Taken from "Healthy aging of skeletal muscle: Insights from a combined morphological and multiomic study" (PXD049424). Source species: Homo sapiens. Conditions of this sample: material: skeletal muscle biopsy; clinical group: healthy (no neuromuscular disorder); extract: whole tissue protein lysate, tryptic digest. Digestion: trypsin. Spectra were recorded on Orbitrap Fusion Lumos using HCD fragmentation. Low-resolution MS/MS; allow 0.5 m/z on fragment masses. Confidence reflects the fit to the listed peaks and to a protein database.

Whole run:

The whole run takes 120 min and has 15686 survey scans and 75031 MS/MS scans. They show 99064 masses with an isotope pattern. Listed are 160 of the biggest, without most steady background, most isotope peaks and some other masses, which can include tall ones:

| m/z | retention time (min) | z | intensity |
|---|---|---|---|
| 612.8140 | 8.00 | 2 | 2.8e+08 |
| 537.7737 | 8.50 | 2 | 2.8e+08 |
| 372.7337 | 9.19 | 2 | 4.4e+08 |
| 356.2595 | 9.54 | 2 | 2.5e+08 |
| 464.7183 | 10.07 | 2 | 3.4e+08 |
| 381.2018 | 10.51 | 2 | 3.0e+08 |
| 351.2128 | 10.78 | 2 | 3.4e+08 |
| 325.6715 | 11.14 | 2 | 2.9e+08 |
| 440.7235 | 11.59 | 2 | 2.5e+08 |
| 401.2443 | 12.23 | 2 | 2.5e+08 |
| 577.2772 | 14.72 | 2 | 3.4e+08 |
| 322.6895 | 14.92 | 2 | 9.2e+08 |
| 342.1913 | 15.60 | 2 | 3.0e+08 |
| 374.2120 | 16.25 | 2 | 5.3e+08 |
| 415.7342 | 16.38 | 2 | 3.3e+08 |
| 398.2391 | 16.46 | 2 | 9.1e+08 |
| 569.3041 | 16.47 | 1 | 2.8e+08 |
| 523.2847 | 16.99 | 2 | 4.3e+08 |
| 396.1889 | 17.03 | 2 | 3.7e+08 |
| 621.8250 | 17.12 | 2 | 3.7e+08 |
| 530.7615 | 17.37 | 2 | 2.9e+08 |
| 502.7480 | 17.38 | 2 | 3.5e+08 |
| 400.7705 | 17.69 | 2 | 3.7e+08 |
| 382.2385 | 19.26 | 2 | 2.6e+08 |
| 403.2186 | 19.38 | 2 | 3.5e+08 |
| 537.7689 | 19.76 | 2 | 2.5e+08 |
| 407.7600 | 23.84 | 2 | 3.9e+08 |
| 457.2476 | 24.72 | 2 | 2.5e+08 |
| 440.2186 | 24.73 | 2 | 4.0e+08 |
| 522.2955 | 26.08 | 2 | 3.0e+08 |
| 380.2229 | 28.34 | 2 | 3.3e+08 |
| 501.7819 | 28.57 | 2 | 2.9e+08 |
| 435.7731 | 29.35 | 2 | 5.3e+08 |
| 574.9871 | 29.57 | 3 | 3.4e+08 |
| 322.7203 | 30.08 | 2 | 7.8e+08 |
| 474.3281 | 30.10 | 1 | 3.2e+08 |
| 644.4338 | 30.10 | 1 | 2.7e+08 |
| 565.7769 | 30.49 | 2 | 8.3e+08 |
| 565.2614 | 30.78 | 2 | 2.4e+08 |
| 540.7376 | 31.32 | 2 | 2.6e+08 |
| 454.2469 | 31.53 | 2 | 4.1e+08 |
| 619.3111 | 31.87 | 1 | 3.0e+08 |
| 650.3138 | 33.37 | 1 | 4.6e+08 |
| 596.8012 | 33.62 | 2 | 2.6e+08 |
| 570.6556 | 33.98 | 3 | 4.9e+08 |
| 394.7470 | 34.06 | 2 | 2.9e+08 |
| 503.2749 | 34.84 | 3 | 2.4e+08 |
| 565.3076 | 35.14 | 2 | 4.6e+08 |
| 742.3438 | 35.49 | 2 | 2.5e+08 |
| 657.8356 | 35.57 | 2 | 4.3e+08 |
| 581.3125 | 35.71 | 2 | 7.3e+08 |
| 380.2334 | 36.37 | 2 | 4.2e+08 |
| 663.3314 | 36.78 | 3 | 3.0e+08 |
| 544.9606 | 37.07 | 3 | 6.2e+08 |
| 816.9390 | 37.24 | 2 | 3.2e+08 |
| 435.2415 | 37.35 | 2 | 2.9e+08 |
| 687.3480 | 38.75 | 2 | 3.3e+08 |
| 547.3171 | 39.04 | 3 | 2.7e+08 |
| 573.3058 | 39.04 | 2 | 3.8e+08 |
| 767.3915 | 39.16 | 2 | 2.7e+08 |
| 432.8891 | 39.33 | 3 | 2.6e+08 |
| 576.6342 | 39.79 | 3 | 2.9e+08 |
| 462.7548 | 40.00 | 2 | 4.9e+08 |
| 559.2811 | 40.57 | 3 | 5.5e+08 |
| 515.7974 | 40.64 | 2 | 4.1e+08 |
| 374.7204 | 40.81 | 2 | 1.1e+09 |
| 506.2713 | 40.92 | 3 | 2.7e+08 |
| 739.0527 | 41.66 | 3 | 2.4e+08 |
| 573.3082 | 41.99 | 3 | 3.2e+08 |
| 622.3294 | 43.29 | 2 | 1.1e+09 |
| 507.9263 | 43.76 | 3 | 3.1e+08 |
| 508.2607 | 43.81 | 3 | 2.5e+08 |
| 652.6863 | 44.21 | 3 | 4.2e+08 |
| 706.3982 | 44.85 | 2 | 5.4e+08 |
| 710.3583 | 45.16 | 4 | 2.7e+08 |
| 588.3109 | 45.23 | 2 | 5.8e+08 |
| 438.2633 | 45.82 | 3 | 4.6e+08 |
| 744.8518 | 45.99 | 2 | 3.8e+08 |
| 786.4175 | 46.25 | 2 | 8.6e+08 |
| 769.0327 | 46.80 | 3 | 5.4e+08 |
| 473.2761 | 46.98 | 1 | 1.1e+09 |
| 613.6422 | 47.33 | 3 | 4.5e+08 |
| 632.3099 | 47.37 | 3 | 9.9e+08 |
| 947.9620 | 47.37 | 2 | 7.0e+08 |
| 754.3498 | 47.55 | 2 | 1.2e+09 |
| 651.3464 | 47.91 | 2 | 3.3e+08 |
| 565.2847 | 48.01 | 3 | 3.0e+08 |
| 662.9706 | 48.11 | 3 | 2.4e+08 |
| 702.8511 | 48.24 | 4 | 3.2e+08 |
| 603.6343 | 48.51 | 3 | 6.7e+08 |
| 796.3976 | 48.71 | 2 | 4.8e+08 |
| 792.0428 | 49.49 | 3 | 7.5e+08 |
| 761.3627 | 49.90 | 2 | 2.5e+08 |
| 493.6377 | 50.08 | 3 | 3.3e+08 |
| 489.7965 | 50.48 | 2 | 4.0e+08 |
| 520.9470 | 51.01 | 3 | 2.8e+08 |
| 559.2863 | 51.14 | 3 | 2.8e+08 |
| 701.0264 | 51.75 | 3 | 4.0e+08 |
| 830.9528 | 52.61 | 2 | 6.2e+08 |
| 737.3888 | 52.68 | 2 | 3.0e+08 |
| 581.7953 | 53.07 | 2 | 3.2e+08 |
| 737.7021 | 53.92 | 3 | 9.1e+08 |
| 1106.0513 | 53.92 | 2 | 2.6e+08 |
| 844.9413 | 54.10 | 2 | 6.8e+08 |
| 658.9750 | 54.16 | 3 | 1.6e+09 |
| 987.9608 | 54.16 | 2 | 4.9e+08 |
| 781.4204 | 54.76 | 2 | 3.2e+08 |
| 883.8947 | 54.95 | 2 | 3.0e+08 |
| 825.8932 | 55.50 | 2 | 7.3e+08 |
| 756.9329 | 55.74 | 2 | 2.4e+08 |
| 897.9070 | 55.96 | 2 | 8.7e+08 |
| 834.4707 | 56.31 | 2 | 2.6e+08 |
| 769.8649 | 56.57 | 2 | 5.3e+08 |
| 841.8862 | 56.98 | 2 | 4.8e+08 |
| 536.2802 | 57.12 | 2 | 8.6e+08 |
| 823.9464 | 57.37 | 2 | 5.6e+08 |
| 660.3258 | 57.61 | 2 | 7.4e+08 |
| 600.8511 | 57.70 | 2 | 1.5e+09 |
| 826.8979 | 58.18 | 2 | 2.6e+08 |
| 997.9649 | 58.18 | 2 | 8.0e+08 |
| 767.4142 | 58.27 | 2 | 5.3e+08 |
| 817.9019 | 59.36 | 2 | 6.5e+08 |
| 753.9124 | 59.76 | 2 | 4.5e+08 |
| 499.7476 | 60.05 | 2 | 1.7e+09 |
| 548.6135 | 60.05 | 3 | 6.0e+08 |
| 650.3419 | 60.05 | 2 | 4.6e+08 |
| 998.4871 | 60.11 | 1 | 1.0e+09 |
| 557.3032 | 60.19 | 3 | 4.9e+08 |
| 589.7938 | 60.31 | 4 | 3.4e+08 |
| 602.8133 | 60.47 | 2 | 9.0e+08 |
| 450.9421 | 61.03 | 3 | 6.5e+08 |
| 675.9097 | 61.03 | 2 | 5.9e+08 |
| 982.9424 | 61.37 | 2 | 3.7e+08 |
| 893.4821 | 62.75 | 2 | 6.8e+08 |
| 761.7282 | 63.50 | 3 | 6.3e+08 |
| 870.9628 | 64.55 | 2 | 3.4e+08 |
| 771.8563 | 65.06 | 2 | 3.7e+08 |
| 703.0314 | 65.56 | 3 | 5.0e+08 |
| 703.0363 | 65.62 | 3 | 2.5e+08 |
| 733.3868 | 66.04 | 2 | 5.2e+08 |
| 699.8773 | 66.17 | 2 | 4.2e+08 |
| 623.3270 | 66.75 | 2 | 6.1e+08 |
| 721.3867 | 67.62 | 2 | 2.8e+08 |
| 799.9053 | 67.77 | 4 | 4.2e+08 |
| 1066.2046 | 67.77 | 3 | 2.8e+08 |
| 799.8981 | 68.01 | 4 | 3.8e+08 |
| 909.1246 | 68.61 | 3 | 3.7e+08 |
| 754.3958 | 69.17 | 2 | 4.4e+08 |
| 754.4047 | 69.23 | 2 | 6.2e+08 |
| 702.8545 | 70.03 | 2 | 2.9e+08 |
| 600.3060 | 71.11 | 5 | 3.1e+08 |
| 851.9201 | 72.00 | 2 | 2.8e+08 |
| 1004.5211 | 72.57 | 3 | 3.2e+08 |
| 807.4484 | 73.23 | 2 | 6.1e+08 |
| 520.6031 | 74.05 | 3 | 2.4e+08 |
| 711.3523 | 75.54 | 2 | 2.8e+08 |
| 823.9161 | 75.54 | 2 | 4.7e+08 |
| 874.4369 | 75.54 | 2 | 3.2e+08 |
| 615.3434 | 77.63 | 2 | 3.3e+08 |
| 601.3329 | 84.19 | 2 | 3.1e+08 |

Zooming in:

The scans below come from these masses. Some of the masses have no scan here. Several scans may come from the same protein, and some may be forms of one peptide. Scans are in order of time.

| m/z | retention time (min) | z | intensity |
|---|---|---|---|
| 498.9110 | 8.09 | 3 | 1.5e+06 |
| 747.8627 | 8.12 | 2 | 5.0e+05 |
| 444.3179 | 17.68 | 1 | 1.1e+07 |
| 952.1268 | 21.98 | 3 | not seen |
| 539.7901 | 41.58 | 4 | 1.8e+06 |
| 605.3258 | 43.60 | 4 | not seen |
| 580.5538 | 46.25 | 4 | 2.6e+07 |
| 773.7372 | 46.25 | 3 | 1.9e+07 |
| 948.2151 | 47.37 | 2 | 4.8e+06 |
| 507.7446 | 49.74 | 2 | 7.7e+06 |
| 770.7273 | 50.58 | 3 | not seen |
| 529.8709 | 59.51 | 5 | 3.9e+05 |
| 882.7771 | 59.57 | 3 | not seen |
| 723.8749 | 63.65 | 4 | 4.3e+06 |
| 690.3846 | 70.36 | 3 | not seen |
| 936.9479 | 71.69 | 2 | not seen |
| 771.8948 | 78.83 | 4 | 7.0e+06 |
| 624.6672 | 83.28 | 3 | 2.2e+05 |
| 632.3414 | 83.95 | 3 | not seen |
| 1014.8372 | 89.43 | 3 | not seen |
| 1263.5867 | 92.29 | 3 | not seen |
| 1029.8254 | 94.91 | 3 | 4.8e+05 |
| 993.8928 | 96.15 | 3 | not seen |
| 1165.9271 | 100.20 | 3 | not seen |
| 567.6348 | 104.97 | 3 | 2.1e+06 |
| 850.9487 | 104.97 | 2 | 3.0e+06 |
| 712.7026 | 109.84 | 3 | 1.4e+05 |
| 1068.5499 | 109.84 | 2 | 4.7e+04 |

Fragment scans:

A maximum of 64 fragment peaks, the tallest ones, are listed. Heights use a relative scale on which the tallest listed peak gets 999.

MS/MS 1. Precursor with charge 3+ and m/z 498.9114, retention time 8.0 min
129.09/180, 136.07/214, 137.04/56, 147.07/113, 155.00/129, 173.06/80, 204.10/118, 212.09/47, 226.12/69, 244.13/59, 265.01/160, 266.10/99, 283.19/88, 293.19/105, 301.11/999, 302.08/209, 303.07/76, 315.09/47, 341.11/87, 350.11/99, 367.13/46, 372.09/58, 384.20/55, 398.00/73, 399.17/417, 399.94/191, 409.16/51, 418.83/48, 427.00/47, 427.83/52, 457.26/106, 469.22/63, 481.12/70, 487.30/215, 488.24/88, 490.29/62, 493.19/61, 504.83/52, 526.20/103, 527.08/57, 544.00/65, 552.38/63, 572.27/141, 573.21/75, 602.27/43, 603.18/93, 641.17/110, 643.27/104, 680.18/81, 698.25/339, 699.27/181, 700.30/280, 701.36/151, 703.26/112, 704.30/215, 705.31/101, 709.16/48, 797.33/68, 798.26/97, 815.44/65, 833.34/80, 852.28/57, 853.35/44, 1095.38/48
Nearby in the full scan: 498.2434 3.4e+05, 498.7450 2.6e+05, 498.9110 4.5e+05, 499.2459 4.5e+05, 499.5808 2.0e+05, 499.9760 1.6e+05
Annotated peaks:
mz,ion
301.11,y(3) or b(3)
399.17,y(9)++
698.25,b(8)
700.30,y(8)
487.30,b(5)
699.27,b(8) M+1
129.09,y(1)-H2O
701.36,y(8) M+1
572.27,y(6)
155.00,b(2)-H2O
204.10,y(2)
147.07,y(1)
641.17,b(7)
457.26,y(5)
643.27,y(7)
350.11,b(8)++
488.24,b(5) M+1
283.19,b(3)-H2O or y(3)-H2O
173.06,b(2)
797.33,y(9)
469.22,b(5)-H2O
244.13,b(5)++
852.28,b(10)
504.83,y(12)++
427.83,y(10)++
1095.38,b(13)
Proposed peptides:
#1 GDKGEPGGPGADGVPGK - high
Source protein: Collagen alpha-1(III) chain (COL3A1, P02461)

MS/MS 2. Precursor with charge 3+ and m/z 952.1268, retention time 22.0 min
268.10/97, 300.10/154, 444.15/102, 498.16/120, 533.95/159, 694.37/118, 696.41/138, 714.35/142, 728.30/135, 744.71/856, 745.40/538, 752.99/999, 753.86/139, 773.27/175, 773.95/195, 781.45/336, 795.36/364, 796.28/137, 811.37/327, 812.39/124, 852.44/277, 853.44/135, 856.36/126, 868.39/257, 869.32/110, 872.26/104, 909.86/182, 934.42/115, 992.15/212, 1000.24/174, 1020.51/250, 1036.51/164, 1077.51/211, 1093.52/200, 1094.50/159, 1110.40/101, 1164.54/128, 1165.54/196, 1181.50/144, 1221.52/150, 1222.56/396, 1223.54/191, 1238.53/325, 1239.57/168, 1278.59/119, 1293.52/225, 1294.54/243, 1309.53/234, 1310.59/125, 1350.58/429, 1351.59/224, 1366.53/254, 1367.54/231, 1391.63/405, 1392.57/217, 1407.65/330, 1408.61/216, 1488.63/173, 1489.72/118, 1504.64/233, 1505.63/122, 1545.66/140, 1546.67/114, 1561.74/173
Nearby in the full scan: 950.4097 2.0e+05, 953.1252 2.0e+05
Annotated peaks: -
Proposed peptides: no reliable match

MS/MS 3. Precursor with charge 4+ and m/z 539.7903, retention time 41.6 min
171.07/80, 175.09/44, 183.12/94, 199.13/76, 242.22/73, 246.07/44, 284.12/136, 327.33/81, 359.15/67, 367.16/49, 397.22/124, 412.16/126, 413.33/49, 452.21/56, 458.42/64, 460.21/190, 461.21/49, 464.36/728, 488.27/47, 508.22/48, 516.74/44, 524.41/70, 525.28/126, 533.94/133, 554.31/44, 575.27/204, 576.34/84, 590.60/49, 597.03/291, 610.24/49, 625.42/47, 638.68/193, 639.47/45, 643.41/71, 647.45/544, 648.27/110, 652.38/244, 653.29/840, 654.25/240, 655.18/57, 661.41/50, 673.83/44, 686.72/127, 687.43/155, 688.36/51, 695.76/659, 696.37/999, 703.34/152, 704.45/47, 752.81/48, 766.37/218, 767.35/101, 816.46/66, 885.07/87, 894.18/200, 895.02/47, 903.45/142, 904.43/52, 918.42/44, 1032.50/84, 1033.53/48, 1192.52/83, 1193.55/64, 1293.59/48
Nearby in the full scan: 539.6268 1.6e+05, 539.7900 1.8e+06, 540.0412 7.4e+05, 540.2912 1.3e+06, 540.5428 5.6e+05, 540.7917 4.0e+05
Annotated peaks:
mz,ion
653.29,b(7)
464.36,y(12)+++
695.76,y(12)++
647.45,y(11)++
597.03,y(10)++
654.25,b(7) M+1
766.37,b(8)
575.27,y(5)
894.18,y(16)++
460.21,y(4)
703.34,y(6)
903.45,y(8)
686.72,y(12)-H2O++
767.35,b(8) M+1
885.07,y(16)-H2O++
1032.50,y(9)
576.34,y(5) M+1
1192.52,y(10)
327.33,b(7)++
242.22,b(3)
359.15,y(3)
816.46,y(7)
1193.55,y(10) M+1
452.21,y(8)++
904.43,y(8) M+1
461.21,y(4) M+1
752.81,y(13)++
1033.53,y(9) M+1
1293.59,y(11)
704.45,y(6) M+1
246.07,y(2)
175.09,y(1)
516.74,y(9)++
Proposed peptides:
#1 AGLKPGELPTC[+57.0215]ESLKDTIAR - high
Source protein: Phosphoglycerate mutase 2 (PGAM2, P15259)

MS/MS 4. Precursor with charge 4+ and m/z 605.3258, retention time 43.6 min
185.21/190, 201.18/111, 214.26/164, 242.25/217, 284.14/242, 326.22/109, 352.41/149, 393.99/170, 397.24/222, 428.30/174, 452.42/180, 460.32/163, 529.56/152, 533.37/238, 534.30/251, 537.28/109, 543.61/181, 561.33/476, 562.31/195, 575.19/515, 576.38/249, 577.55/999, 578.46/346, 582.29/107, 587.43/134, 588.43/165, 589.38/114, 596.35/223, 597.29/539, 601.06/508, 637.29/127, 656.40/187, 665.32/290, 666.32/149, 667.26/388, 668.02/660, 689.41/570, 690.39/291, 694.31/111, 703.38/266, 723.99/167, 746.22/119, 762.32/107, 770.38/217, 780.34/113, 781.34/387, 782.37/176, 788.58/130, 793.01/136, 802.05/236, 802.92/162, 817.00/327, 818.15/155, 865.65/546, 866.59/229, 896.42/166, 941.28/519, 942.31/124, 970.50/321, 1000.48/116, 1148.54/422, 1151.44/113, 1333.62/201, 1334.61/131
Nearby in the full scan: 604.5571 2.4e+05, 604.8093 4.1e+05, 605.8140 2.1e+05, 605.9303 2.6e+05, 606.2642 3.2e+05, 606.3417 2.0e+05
Against scan 3, the neutral mass is about 262.14 Da heavier. Recurring here: scan 3's y(4), y(5), y(6) and y(8)++.
Annotated peaks:
mz,ion
577.55,y(16)+++
689.41,b(6)
865.65,y(16)++
575.19,y(5)
601.06,prec-H2O++++
561.33,b(5)
667.26,y(12)++
817.00,y(15)++
690.39,b(6) M+1
703.38,y(6)
576.38,y(5) M+1
802.05,b(15)++
1333.62,y(12)
562.31,b(5) M+1
543.61,b(10)++
452.42,y(8)++
393.99,b(7)++
723.99,y(13)++
460.32,y(4)
352.41,y(6)++
793.01,b(15)-H2O++
1334.61,y(12) M+1
788.58,y(14)++
Proposed peptides:
#1 RYAGLKPGELPTCESLKDTIAR - high
Source protein: Phosphoglycerate mutase 2 (PGAM2, P15259)

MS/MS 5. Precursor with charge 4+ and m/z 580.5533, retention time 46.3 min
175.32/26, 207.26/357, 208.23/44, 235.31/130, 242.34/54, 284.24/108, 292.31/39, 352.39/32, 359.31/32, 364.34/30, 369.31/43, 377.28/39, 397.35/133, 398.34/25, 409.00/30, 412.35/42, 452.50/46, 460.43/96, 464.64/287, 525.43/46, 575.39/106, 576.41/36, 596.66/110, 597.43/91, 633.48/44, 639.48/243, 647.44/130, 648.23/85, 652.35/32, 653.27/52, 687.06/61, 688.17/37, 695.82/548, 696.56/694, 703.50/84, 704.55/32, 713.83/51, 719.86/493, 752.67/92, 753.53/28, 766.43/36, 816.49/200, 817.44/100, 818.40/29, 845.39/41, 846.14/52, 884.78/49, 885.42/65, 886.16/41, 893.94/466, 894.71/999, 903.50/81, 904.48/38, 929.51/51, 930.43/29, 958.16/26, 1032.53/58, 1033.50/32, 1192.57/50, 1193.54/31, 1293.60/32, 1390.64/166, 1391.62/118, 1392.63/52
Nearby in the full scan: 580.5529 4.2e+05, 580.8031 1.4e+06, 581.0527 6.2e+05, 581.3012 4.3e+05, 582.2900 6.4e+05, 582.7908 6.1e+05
Against scan 4, this peptide measures about 99.09 Da lighter. The peaks in common include scan 4's y(4), y(5), y(6), y(6)++ and y(8)++.
Annotated peaks:
mz,ion
695.82,y(12)++ or y(19)+++
719.86,y(20)+++
893.94,y(16)++
207.26,a(2)
464.64,y(12)+++
816.49,y(7) or b(8)
1390.64,y(12)
647.44,y(11)++
235.31,b(2)
1391.62,y(12) M+1
596.66,y(16)+++ or y(10)++
575.39,y(5)
460.43,y(4)
752.67,y(13)++ or b(14)++
703.50,y(6)
903.50,y(8)
1032.53,y(9)
929.51,b(9)
1192.57,y(10)
452.50,y(8)++
845.39,y(15)++
292.31,b(3)
377.28,a(4)
904.48,y(8) M+1
576.41,y(5) M+1
1293.60,y(11)
352.39,y(6)++
704.55,y(6) M+1
1033.50,y(9) M+1
359.31,y(3)
1193.54,y(10) M+1
958.16,y(17)++
175.32,y(1)
Proposed peptides:
#1 YAGLKPGELPTC[+57.0215]ESLKDTIAR - high
Source protein: Phosphoglycerate mutase 2 (PGAM2, P15259)

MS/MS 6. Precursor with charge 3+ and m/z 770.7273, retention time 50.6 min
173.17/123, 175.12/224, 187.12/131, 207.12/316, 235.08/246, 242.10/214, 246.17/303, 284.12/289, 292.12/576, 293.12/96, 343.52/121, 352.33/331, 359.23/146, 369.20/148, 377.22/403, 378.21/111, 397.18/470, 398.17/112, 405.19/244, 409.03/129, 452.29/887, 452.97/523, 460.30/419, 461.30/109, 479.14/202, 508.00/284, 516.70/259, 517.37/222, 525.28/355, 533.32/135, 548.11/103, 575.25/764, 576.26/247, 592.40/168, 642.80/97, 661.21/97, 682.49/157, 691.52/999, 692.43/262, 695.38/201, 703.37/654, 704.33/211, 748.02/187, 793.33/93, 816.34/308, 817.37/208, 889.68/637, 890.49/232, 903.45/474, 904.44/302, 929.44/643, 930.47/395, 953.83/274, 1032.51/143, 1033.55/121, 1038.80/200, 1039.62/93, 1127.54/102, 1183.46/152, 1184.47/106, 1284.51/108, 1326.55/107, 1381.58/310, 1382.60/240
Against scan 5, this peptide measures about 9.02 Da lighter. The peaks in common include scan 5's y(3), y(4), y(5), y(6), y(6)++, y(8), y(8)++ and y(9). Shifted by that mass, divided by the ion's charge: scan 5's y(10) to 1183.46, y(11) to 1284.51, y(11)++ to 642.80, y(12) to 1381.58, y(16)++ to 889.68.
Annotated peaks:
mz,ion
691.52,y(12)++
452.29,y(8)++
575.25,y(5)
703.37,y(6)
929.44,b(9)
889.68,y(16)++
292.12,b(3)
903.45,y(8)
460.30,y(4)
930.47,b(9) M+1
352.33,y(6)++
207.12,a(2)
1381.58,y(12)
816.34,b(8) or y(7)
246.17,y(2)
904.44,y(8) M+1
953.83,y(17)++
516.70,y(9)++
576.26,y(5) M+1
235.08,b(2)
405.19,b(4)
1382.60,y(12) M+1
175.12,y(1)
695.38,b(13)-H2O++
1038.80,y(19)++
748.02,y(13)++ or b(14)++
592.40,y(10)++
682.49,y(12)-H2O++
1183.46,y(10)
359.23,y(3)
1032.51,y(9)
533.32,b(5)
461.30,y(4) M+1
1284.51,y(11)
1184.47,y(10) M+1
1127.54,b(11)
642.80,y(11)++
Proposed peptides:
#1 YAGLKPGELPTC[+47.9847]ESLKDTIAR - fairly high
Source protein: Phosphoglycerate mutase 2 (PGAM2, P15259)

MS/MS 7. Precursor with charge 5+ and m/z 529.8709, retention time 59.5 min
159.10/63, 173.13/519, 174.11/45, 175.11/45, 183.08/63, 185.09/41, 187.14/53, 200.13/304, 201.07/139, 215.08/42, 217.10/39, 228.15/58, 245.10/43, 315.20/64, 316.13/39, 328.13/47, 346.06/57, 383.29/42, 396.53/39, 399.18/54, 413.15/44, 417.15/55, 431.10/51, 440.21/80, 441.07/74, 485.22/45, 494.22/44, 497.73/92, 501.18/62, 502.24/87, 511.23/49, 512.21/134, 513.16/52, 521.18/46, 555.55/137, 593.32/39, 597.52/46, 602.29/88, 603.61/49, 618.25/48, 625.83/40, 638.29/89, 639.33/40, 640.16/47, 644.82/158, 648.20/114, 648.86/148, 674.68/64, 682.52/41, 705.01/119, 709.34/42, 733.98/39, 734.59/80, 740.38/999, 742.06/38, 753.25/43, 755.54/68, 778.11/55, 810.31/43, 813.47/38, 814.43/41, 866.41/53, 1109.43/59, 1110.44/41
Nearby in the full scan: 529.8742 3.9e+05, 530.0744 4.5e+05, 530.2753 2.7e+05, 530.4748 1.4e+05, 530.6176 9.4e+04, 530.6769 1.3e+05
Annotated peaks:
mz,ion
740.38,y(17)+++
173.13,a(2)
555.55,y(8)++
705.01,y(10)++
648.20,y(9)++
497.73,y(7)++
638.29,y(4)
755.54,y(11)++
315.20,b(3)
159.10,imm W
183.08,b(2)-H2O
501.18,y(3)
866.41,y(6)
753.25,y(5)
639.33,y(4) M+1
Proposed peptides:
#1 SINLPRPDNETLWDKLDHYYR - fairly high
Source protein: Phosphorylase b kinase regulatory subunit beta (PHKB, Q93100)

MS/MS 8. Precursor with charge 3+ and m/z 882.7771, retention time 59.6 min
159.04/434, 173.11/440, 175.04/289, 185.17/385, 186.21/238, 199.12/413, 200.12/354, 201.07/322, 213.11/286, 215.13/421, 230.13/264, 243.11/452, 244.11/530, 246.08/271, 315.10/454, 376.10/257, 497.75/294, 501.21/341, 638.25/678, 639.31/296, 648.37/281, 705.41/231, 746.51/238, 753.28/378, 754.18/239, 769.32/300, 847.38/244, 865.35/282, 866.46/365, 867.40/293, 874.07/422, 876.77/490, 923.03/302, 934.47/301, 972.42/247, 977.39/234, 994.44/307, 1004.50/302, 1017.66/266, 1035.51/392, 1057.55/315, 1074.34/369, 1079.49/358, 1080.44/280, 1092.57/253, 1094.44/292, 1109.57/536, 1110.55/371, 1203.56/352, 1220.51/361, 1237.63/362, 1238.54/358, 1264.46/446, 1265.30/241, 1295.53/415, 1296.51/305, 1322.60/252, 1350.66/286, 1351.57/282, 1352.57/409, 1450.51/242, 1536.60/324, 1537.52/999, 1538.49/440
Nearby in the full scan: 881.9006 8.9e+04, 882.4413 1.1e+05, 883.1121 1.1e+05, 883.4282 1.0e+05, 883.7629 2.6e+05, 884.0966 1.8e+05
Annotated peaks:
mz,ion
638.25,y(4)
1109.57,y(8) or y(17)++
315.10,b(3)
173.11,a(2)
159.04,imm W
1295.53,y(9)
753.28,y(5)
866.46,y(6)
1237.63,b(11)
501.21,y(3)
1536.60,b(13)
994.44,y(7)
1296.51,y(9) M+1
1004.50,b(17)++
934.47,y(14)++
769.32,b(13)++
639.31,y(4) M+1
497.75,y(7)++
175.04,y(1)
1350.66,b(12)
1351.57,b(12) M+1
865.35,a(8)
648.37,y(9)++
754.18,y(5) M+1
746.51,y(11)-H2O++
977.39,y(7)-NH3
Proposed peptides:
#1 SINLPRPDNETLWDKLDHYYR selected as M+1 - high
Source protein: Phosphorylase b kinase regulatory subunit beta (PHKB, Q93100)

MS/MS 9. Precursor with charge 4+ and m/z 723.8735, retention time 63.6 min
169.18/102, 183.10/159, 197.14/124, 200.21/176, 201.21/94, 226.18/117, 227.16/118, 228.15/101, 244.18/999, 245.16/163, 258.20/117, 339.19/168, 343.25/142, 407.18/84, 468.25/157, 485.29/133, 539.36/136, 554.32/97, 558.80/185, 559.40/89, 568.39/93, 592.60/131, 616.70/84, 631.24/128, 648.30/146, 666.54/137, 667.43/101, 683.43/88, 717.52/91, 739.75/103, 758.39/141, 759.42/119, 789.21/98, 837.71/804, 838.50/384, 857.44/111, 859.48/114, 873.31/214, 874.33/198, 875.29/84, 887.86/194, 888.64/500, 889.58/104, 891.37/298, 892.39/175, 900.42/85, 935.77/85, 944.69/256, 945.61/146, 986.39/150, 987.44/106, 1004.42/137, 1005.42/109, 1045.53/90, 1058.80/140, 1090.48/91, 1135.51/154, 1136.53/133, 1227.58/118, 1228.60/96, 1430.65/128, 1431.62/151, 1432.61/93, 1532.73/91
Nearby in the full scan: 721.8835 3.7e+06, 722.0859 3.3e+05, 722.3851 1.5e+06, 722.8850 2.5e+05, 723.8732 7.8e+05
Annotated peaks:
mz,ion
244.18,y(2)
837.71,y(15)++
888.64,y(8)
891.37,b(7)
944.69,y(17)++
873.31,b(7)-H2O
887.86,y(16)++
200.21,a(2)
892.39,b(7) M+1
339.19,b(3)-NH3
468.25,b(4)-NH3
986.39,b(8)-H2O
648.30,b(5)
343.25,y(3)
758.39,b(6)-H2O
1058.80,y(19)++
1004.42,b(8)
539.36,y(5)
485.29,b(4)
592.60,y(16)+++
631.24,b(5)-NH3
759.42,y(7)
1227.58,y(11)
227.16,y(2)-NH3
226.18,y(2)-H2O
1005.42,b(8) M+1
889.58,y(8) M+1
739.75,y(13)++
789.21,y(14)++
1228.60,y(11) M+1
1090.48,y(10)
Proposed peptides:
#1 QVQEYQDLLTPVLHHTTEGYPVVPK selected as M+1 - low
#2 QVQEYQ[+0.9840]DLLTPVLHHTTEGYPVVPK - very low
Source protein: Phosphorylase b kinase regulatory subunit beta (PHKB, Q93100), if the peptide is right

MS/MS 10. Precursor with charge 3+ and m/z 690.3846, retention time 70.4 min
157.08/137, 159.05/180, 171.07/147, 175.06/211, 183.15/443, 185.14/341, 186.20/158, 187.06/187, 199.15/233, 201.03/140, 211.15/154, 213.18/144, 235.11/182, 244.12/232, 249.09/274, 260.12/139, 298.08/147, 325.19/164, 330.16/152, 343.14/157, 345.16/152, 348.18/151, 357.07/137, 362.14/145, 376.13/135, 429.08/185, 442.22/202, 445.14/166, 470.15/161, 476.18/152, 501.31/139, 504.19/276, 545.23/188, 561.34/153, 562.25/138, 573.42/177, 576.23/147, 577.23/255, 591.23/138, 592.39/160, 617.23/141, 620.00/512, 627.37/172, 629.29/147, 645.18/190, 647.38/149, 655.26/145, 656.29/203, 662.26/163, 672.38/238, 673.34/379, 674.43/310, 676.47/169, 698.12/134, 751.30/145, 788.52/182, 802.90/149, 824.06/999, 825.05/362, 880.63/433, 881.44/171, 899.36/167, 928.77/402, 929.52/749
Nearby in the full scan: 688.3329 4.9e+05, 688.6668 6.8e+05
Annotated peaks: -
Proposed peptides: none found

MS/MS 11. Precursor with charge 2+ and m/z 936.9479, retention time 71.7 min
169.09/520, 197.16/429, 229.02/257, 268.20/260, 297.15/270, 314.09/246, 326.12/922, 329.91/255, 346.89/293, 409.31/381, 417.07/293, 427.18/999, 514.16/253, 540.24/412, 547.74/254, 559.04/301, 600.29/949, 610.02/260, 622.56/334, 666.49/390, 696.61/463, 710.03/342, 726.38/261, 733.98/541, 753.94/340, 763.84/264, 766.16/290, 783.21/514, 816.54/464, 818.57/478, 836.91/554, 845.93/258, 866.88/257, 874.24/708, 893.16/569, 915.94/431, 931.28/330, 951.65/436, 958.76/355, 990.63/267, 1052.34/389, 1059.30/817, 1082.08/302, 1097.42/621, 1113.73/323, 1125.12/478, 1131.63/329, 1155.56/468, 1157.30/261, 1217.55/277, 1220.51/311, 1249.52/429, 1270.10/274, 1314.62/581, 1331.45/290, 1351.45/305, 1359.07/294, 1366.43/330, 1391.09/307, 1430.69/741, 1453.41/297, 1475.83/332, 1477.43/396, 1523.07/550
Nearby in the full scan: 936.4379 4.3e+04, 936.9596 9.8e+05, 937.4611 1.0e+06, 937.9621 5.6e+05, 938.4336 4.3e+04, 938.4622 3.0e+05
Annotated peaks: -
Proposed peptides: unidentified

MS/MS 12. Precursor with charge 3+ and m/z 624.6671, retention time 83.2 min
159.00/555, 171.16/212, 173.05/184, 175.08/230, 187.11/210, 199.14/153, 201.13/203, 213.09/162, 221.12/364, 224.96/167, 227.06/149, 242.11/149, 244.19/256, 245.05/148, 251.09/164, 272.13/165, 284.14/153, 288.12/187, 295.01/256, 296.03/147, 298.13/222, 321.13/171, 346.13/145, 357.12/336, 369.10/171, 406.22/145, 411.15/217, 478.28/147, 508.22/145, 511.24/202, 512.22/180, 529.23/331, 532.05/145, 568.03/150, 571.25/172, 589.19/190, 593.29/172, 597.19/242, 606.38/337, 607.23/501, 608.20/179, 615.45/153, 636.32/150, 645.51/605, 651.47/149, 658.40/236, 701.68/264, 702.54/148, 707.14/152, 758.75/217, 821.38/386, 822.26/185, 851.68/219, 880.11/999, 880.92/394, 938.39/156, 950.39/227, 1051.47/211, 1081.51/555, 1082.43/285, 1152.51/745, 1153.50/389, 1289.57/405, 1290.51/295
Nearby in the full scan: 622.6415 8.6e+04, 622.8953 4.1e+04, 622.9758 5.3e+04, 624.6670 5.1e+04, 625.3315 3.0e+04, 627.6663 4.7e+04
Annotated peaks:
mz,ion
880.11,y(14)++
1152.51,y(9)
645.51,y(10)++
159.00,imm W
1081.51,y(8)
1289.57,y(10)
1153.50,y(9) M+1
821.38,y(6)
357.12,b(3)
529.23,y(4)
1290.51,y(10) M+1
1082.43,y(8) M+1
701.68,y(11)++
658.40,y(5)
175.08,y(1)
950.39,y(7)
851.68,y(13)++
411.15,y(6)++
171.16,b(2)
1051.47,b(9)
511.24,y(4)-H2O
288.12,y(2)
822.26,y(6) M+1
636.32,y(10)-H2O++
Proposed peptides:
#1 IGWIIHAMEYELQIR - high
Source protein: Phosphorylase b kinase regulatory subunit beta (PHKB, Q93100)

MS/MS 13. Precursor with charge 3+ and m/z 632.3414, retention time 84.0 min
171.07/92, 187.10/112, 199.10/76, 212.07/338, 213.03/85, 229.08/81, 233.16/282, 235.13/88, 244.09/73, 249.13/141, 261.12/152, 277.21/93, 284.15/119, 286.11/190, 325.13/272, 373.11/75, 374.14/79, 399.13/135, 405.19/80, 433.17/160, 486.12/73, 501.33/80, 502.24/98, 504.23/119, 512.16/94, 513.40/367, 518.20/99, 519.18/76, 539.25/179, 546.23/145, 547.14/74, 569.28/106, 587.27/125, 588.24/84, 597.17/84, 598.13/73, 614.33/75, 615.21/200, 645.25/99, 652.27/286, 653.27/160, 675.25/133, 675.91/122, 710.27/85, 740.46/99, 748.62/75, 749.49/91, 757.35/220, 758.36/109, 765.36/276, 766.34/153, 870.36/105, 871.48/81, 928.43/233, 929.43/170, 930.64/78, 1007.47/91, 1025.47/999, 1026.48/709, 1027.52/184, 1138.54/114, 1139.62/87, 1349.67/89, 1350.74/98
Annotated peaks:
mz,ion
1025.47,y(9)
1026.48,y(9) M+1
513.40,y(9)++
652.27,y(6)
765.36,y(7)
928.43,y(8)
757.35,b(7)
539.25,y(5)
929.43,y(8) M+1
653.27,y(6) M+1
766.34,y(7) M+1
546.23,b(5)
399.13,b(4)
675.25,y(12)++
284.15,y(2) or b(3)
504.23,y(9)-H2O++
1138.54,y(10)
758.36,b(7) M+1
870.36,b(8)
518.20,a(5)
171.07,b(2)
1007.47,y(9)-H2O
1349.67,y(12)
1139.62,y(10) M+1
Proposed peptides:
#1 LGLDFPNLPYLIDGT[-18.0106]HK - low
#2 LGLDFPNLPYLID[-18.0106]GTHK - low
Source protein: Glutathione S-transferase Mu 2 (GSTM2, P28161)

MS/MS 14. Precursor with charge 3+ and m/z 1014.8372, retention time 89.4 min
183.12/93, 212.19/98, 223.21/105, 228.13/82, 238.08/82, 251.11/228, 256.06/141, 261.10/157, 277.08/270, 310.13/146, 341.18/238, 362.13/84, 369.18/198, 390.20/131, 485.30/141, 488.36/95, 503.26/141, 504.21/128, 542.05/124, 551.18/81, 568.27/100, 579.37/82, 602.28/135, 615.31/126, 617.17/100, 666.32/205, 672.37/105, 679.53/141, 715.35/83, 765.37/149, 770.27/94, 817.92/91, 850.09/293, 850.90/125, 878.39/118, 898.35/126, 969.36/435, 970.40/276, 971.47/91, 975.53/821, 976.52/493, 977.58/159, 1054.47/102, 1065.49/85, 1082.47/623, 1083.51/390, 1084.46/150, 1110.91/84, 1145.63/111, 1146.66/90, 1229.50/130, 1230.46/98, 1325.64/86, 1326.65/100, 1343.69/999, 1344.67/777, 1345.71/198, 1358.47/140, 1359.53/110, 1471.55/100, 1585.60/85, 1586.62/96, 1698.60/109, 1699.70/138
Annotated peaks:
mz,ion
1343.69,y(12)
975.53,y(8)
1344.67,y(12) M+1
1082.47,b(10)
976.52,y(8) M+1
969.36,b(9)
1083.51,b(10) M+1
970.40,b(9) M+1
251.11,b(2)
666.32,y(5)
261.10,y(2)
765.37,y(6)
485.30,b(9)++ or y(4)-H2O
503.26,y(4)
1358.47,b(12)
1699.70,b(15)
1229.50,b(11)
898.35,b(8)
615.31,b(11)++
542.05,b(10)++
878.39,y(7)
1145.63,y(10)
1359.53,b(12) M+1
223.21,a(2)
672.37,y(12)++
1054.47,a(10)
568.27,b(5)
1471.55,b(13)
1230.46,b(11) M+1
1586.62,b(14)
488.36,y(8)++
770.27,b(7)
1146.66,y(10) M+1
1065.49,b(10)-NH3
362.13,b(3)-H2O
Proposed peptides:
#1 HLEGMSDQAIM[+15.9949]ELN[+0.9840]LPTGIPIVYELNK - low
#2 HLEGMSDQAIM[+15.9949]ELNLPTGIPIVYELNK selected as M+1 - very low
Source protein: Phosphoglycerate mutase 2 (PGAM2, P15259)

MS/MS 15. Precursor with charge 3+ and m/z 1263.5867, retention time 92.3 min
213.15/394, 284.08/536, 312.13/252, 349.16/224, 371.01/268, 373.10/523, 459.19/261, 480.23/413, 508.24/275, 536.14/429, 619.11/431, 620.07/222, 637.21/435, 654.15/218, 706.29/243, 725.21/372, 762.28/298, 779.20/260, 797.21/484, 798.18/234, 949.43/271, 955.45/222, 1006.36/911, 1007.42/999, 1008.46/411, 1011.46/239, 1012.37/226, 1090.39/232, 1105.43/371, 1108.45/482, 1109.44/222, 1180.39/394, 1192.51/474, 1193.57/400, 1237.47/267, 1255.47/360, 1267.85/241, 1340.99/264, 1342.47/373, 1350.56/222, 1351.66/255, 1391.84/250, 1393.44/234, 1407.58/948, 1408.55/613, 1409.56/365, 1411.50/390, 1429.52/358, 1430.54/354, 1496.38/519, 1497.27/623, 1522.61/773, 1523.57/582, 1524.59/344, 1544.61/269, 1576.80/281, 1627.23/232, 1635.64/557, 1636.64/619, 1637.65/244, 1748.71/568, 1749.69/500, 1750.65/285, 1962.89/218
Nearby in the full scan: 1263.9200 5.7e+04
Annotated peaks: -
Proposed peptides: no reliable match

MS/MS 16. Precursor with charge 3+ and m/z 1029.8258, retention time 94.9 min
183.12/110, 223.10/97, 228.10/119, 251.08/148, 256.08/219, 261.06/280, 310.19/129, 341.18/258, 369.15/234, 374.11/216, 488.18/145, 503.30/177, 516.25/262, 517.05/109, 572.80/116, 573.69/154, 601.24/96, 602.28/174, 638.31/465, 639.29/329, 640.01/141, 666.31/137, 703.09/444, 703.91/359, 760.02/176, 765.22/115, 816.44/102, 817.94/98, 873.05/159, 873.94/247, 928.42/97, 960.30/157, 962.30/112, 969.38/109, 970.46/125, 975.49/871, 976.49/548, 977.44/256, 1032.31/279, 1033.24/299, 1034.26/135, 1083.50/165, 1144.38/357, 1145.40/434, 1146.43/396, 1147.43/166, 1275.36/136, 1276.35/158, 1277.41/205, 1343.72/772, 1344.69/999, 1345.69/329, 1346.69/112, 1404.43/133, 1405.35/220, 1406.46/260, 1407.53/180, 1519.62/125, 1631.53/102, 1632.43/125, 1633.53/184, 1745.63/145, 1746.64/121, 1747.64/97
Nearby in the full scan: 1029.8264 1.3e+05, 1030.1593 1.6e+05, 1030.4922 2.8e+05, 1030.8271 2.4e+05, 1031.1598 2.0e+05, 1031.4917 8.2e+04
Annotated peaks:
mz,ion
638.31,y(12)++
703.09,y(6)
873.94,y(16)++
374.11,a(4)
1633.53,y(15)
960.30,y(9)
573.69,y(11)++
1275.36,y(12)
970.46,b(18)++
228.10,b(2)
Proposed peptides:
#1 LNSSGSSEDSFVEIRMAEGEAEGSVKEIK selected as M+2 - fairly high
Source protein: Optineurin (OPTN, Q96CV9)

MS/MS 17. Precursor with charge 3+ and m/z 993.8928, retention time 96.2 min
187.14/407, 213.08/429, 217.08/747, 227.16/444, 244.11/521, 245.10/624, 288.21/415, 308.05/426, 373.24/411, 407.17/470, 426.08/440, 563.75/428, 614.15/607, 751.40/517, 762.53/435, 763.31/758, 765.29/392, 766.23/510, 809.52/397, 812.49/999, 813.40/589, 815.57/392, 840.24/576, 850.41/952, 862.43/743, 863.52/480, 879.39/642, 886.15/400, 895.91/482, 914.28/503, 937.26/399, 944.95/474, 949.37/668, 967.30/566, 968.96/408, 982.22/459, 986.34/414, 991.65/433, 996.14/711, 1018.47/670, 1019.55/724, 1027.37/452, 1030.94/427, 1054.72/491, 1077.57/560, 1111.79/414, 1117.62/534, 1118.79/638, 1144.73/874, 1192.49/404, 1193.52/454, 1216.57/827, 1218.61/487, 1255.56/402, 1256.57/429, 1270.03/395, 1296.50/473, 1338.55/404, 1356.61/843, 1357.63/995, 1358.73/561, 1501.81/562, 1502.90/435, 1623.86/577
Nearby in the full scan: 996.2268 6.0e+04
Annotated peaks:
mz,ion
1356.61,b(12)
1216.57,y(12)
763.31,y(7)
862.43,y(8)
1018.47,y(10)
1117.62,y(11)
1218.61,b(23)++
863.52,y(8) M+1
407.17,b(7)++
1027.37,b(9)
563.75,b(10)++
373.24,y(3)
1255.56,b(11)
Proposed peptides:
#1 REEVEAVTIVETPPLVVVGVVGYVATPR selected as M+1 - fairly high
Source protein: Ribosomal protein uL3-like (RPL3L, Q92901)

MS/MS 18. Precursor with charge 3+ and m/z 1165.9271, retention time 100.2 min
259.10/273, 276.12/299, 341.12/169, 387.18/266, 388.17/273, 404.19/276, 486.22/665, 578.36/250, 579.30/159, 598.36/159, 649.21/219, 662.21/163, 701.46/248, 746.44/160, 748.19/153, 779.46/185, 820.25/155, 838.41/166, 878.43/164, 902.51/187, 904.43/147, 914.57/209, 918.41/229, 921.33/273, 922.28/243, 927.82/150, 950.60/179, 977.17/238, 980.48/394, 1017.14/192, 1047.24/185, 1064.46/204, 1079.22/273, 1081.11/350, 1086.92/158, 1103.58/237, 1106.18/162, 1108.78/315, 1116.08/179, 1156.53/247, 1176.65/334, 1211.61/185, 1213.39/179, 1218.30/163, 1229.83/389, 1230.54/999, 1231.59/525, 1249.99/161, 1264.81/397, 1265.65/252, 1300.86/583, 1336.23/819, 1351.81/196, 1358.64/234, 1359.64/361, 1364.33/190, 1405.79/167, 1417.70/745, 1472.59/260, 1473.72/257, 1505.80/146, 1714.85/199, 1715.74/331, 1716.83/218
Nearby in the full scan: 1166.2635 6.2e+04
Annotated peaks:
mz,ion
1230.54,y(11)
1336.23,y(25)++
1417.70,y(26)++
486.22,y(4)
1300.86,y(24)++
1264.81,y(23)++
1229.83,y(22)++
1108.78,y(20)++
276.12,y(2)
388.17,b(3)-H2O
921.33,y(8)
259.10,b(2) or y(2)-NH3
1358.64,y(12)
649.21,y(5)
914.57,y(16)++
1714.85,y(15)
662.21,b(5)
820.25,y(22)+++
904.43,y(8)-NH3
1505.80,b(27)++
Proposed peptides:
#1 EEFQQYAAALQ[+0.9840]AGMEIGWLKPVIGSQYPLEK - medium
#2 EEFQQYAAALQAGMEIGWLKPVIGSQ[+0.9840]YPLEK - very low
Source protein: Quinone oxidoreductase (CRYZ, Q08257)

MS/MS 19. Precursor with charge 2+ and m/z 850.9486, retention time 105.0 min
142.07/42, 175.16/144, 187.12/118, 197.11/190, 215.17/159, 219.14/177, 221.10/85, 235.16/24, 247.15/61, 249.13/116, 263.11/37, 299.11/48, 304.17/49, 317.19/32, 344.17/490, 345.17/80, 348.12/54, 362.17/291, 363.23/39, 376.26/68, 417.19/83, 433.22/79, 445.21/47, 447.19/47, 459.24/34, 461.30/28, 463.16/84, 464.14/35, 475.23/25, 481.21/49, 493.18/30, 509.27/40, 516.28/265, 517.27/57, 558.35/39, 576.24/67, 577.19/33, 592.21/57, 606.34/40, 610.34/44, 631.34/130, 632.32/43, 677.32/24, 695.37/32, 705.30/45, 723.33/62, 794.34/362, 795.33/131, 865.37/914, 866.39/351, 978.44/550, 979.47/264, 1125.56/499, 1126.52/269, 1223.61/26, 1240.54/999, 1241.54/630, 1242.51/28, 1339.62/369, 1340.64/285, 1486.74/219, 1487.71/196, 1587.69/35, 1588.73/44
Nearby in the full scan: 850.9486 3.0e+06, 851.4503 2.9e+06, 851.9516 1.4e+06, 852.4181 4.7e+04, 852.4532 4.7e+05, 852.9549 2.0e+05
Annotated peaks:
mz,ion
1240.54,y(10)
865.37,y(7)
1241.54,y(10) M+1
978.44,y(8)
1125.56,y(9)
344.17,b(3)-H2O
1339.62,y(11)
794.34,y(6)
866.39,y(7) M+1
362.17,b(3)
1340.64,y(11) M+1
1126.52,y(9) M+1
516.28,y(4)
979.47,y(8) M+1
1486.74,y(12)
1487.71,y(12) M+1
197.11,b(2)-H2O
215.17,b(2)
175.16,y(1)
795.33,y(6) M+1
631.34,y(5)
187.12,a(2)
417.19,y(3)
576.24,b(5)
723.33,b(6)
517.27,y(4) M+1
304.17,y(2)
705.30,b(6)-H2O
632.32,y(5) M+1
363.23,b(3) M+1
558.35,b(5)-H2O
1587.69,y(13)
577.19,b(5) M+1
695.37,a(6)
461.30,b(4)
1223.61,y(10)-NH3
Proposed peptides:
#1 ITFVDFIAYDVLER - high
Source protein: Glutathione S-transferase Mu 2 (GSTM2, P28161)

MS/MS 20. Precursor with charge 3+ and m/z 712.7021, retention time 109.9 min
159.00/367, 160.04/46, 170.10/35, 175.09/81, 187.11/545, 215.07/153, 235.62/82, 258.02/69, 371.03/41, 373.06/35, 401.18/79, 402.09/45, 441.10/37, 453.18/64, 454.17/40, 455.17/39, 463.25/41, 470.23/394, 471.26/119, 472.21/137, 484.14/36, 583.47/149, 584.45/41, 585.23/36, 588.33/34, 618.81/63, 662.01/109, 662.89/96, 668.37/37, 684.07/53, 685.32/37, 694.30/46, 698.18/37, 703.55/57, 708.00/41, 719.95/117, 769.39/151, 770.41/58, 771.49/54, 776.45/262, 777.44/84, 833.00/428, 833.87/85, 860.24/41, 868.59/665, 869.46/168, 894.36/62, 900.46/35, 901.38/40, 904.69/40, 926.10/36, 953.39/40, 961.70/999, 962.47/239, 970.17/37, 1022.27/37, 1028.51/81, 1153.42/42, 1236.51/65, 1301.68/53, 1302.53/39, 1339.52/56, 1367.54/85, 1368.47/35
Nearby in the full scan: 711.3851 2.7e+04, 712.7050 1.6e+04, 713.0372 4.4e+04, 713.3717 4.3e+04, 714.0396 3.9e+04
Annotated peaks:
mz,ion
961.70,y(16)++
868.59,y(15)++
187.11,a(2)
833.00,y(14)++
470.23,y(4)
159.00,imm W
776.45,y(13)++
215.07,b(2)
769.39,y(6)
583.47,y(9)++ or y(5)
472.21,b(4)
471.26,y(4) M+1
719.95,y(12)++
662.01,y(11)++
1367.54,b(12)
235.62,y(4)++
1028.51,y(8)
175.09,y(1)
401.18,b(3)
1236.51,b(11)
453.18,y(4)-NH3
618.81,b(11)++
770.41,y(6) M+1
900.46,y(7)
1368.47,b(12) M+1
Proposed peptides:
#1 TLWAILDGTDQMWLPVVR plus a sodium ion in place of a proton (+21.982 Da), site not determined - fairly high
Source protein: Phosphoglycerate mutase 2 (PGAM2, P15259)

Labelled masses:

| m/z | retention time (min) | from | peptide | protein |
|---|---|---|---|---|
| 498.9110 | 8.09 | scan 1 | GDKGEPGGPGADGVPGK | COL3A1 |
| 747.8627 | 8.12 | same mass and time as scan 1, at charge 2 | GDKGEPGGPGADGVPGK | COL3A1 |
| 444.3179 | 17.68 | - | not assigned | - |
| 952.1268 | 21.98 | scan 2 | not assigned | - |
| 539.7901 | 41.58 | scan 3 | AGLKPGELPTC[+57.0215]ESLKDTIAR | PGAM2 |
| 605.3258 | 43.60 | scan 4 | RYAGLKPGELPTCESLKDTIAR | PGAM2 |
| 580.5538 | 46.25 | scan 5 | YAGLKPGELPTC[+57.0215]ESLKDTIAR | PGAM2 |
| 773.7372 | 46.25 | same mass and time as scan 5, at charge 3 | YAGLKPGELPTC[+57.0215]ESLKDTIAR | PGAM2 |
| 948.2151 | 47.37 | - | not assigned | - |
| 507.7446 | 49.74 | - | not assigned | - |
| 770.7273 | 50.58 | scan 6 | YAGLKPGELPTC[+47.9847]ESLKDTIAR | PGAM2 |
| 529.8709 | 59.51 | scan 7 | SINLPRPDNETLWDKLDHYYR | PHKB |
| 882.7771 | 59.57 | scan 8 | SINLPRPDNETLWDKLDHYYR selected as M+1 | PHKB |
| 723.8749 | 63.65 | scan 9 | QVQEYQDLLTPVLHHTTEGYPVVPK selected as M+1 (uncertain) | PHKB, if the peptide is right |
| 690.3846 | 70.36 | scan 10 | not assigned | - |
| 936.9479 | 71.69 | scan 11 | not assigned | - |
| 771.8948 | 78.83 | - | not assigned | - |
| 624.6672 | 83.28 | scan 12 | IGWIIHAMEYELQIR | PHKB |
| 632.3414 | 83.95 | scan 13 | LGLDFPNLPYLIDGT[-18.0106]HK (site uncertain) | GSTM2 |
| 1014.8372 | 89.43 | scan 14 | HLEGMSDQAIM[+15.9949]ELN[+0.9840]LPTGIPIVYELNK (uncertain) | PGAM2 |
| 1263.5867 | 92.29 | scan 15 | not assigned | - |
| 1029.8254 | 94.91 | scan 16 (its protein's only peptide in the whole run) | LNSSGSSEDSFVEIRMAEGEAEGSVKEIK selected as M+2 | OPTN (rests on one peptide) |
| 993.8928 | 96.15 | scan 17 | REEVEAVTIVETPPLVVVGVVGYVATPR selected as M+1 | RPL3L |
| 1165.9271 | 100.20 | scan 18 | EEFQQYAAALQ[+0.9840]AGMEIGWLKPVIGSQYPLEK (site uncertain) | CRYZ |
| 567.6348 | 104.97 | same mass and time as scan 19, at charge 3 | ITFVDFIAYDVLER | GSTM2 |
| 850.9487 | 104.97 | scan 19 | ITFVDFIAYDVLER | GSTM2 |
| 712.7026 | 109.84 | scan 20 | TLWAILDGTDQMWLPVVR with a sodium ion in place of a proton (+21.982 Da); the site is not settled | PGAM2 |
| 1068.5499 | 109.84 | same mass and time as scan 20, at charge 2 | TLWAILDGTDQMWLPVVR plus a sodium ion in place of a proton (+21.982 Da), site not determined | PGAM2 |

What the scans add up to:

- Scans 3, 4, 5, 6, 14 and 20: 5 peptides of Phosphoglycerate mutase 2 (PGAM2, P15259). These scans cover residues 66-83, 141-162 and 196-222 of its 253 residues.
- Scans 7, 8 and 12: 2 peptides of Phosphorylase b kinase regulatory subunit beta (PHKB, Q93100). These scans cover residues 34-54 and 876-890 of its 1093 residues. Scan 9 may belong here too.
- Scans 13 and 19: 2 peptides of Glutathione S-transferase Mu 2 (GSTM2, P28161). These scans cover residues 53-69 and 153-166 of its 218 residues.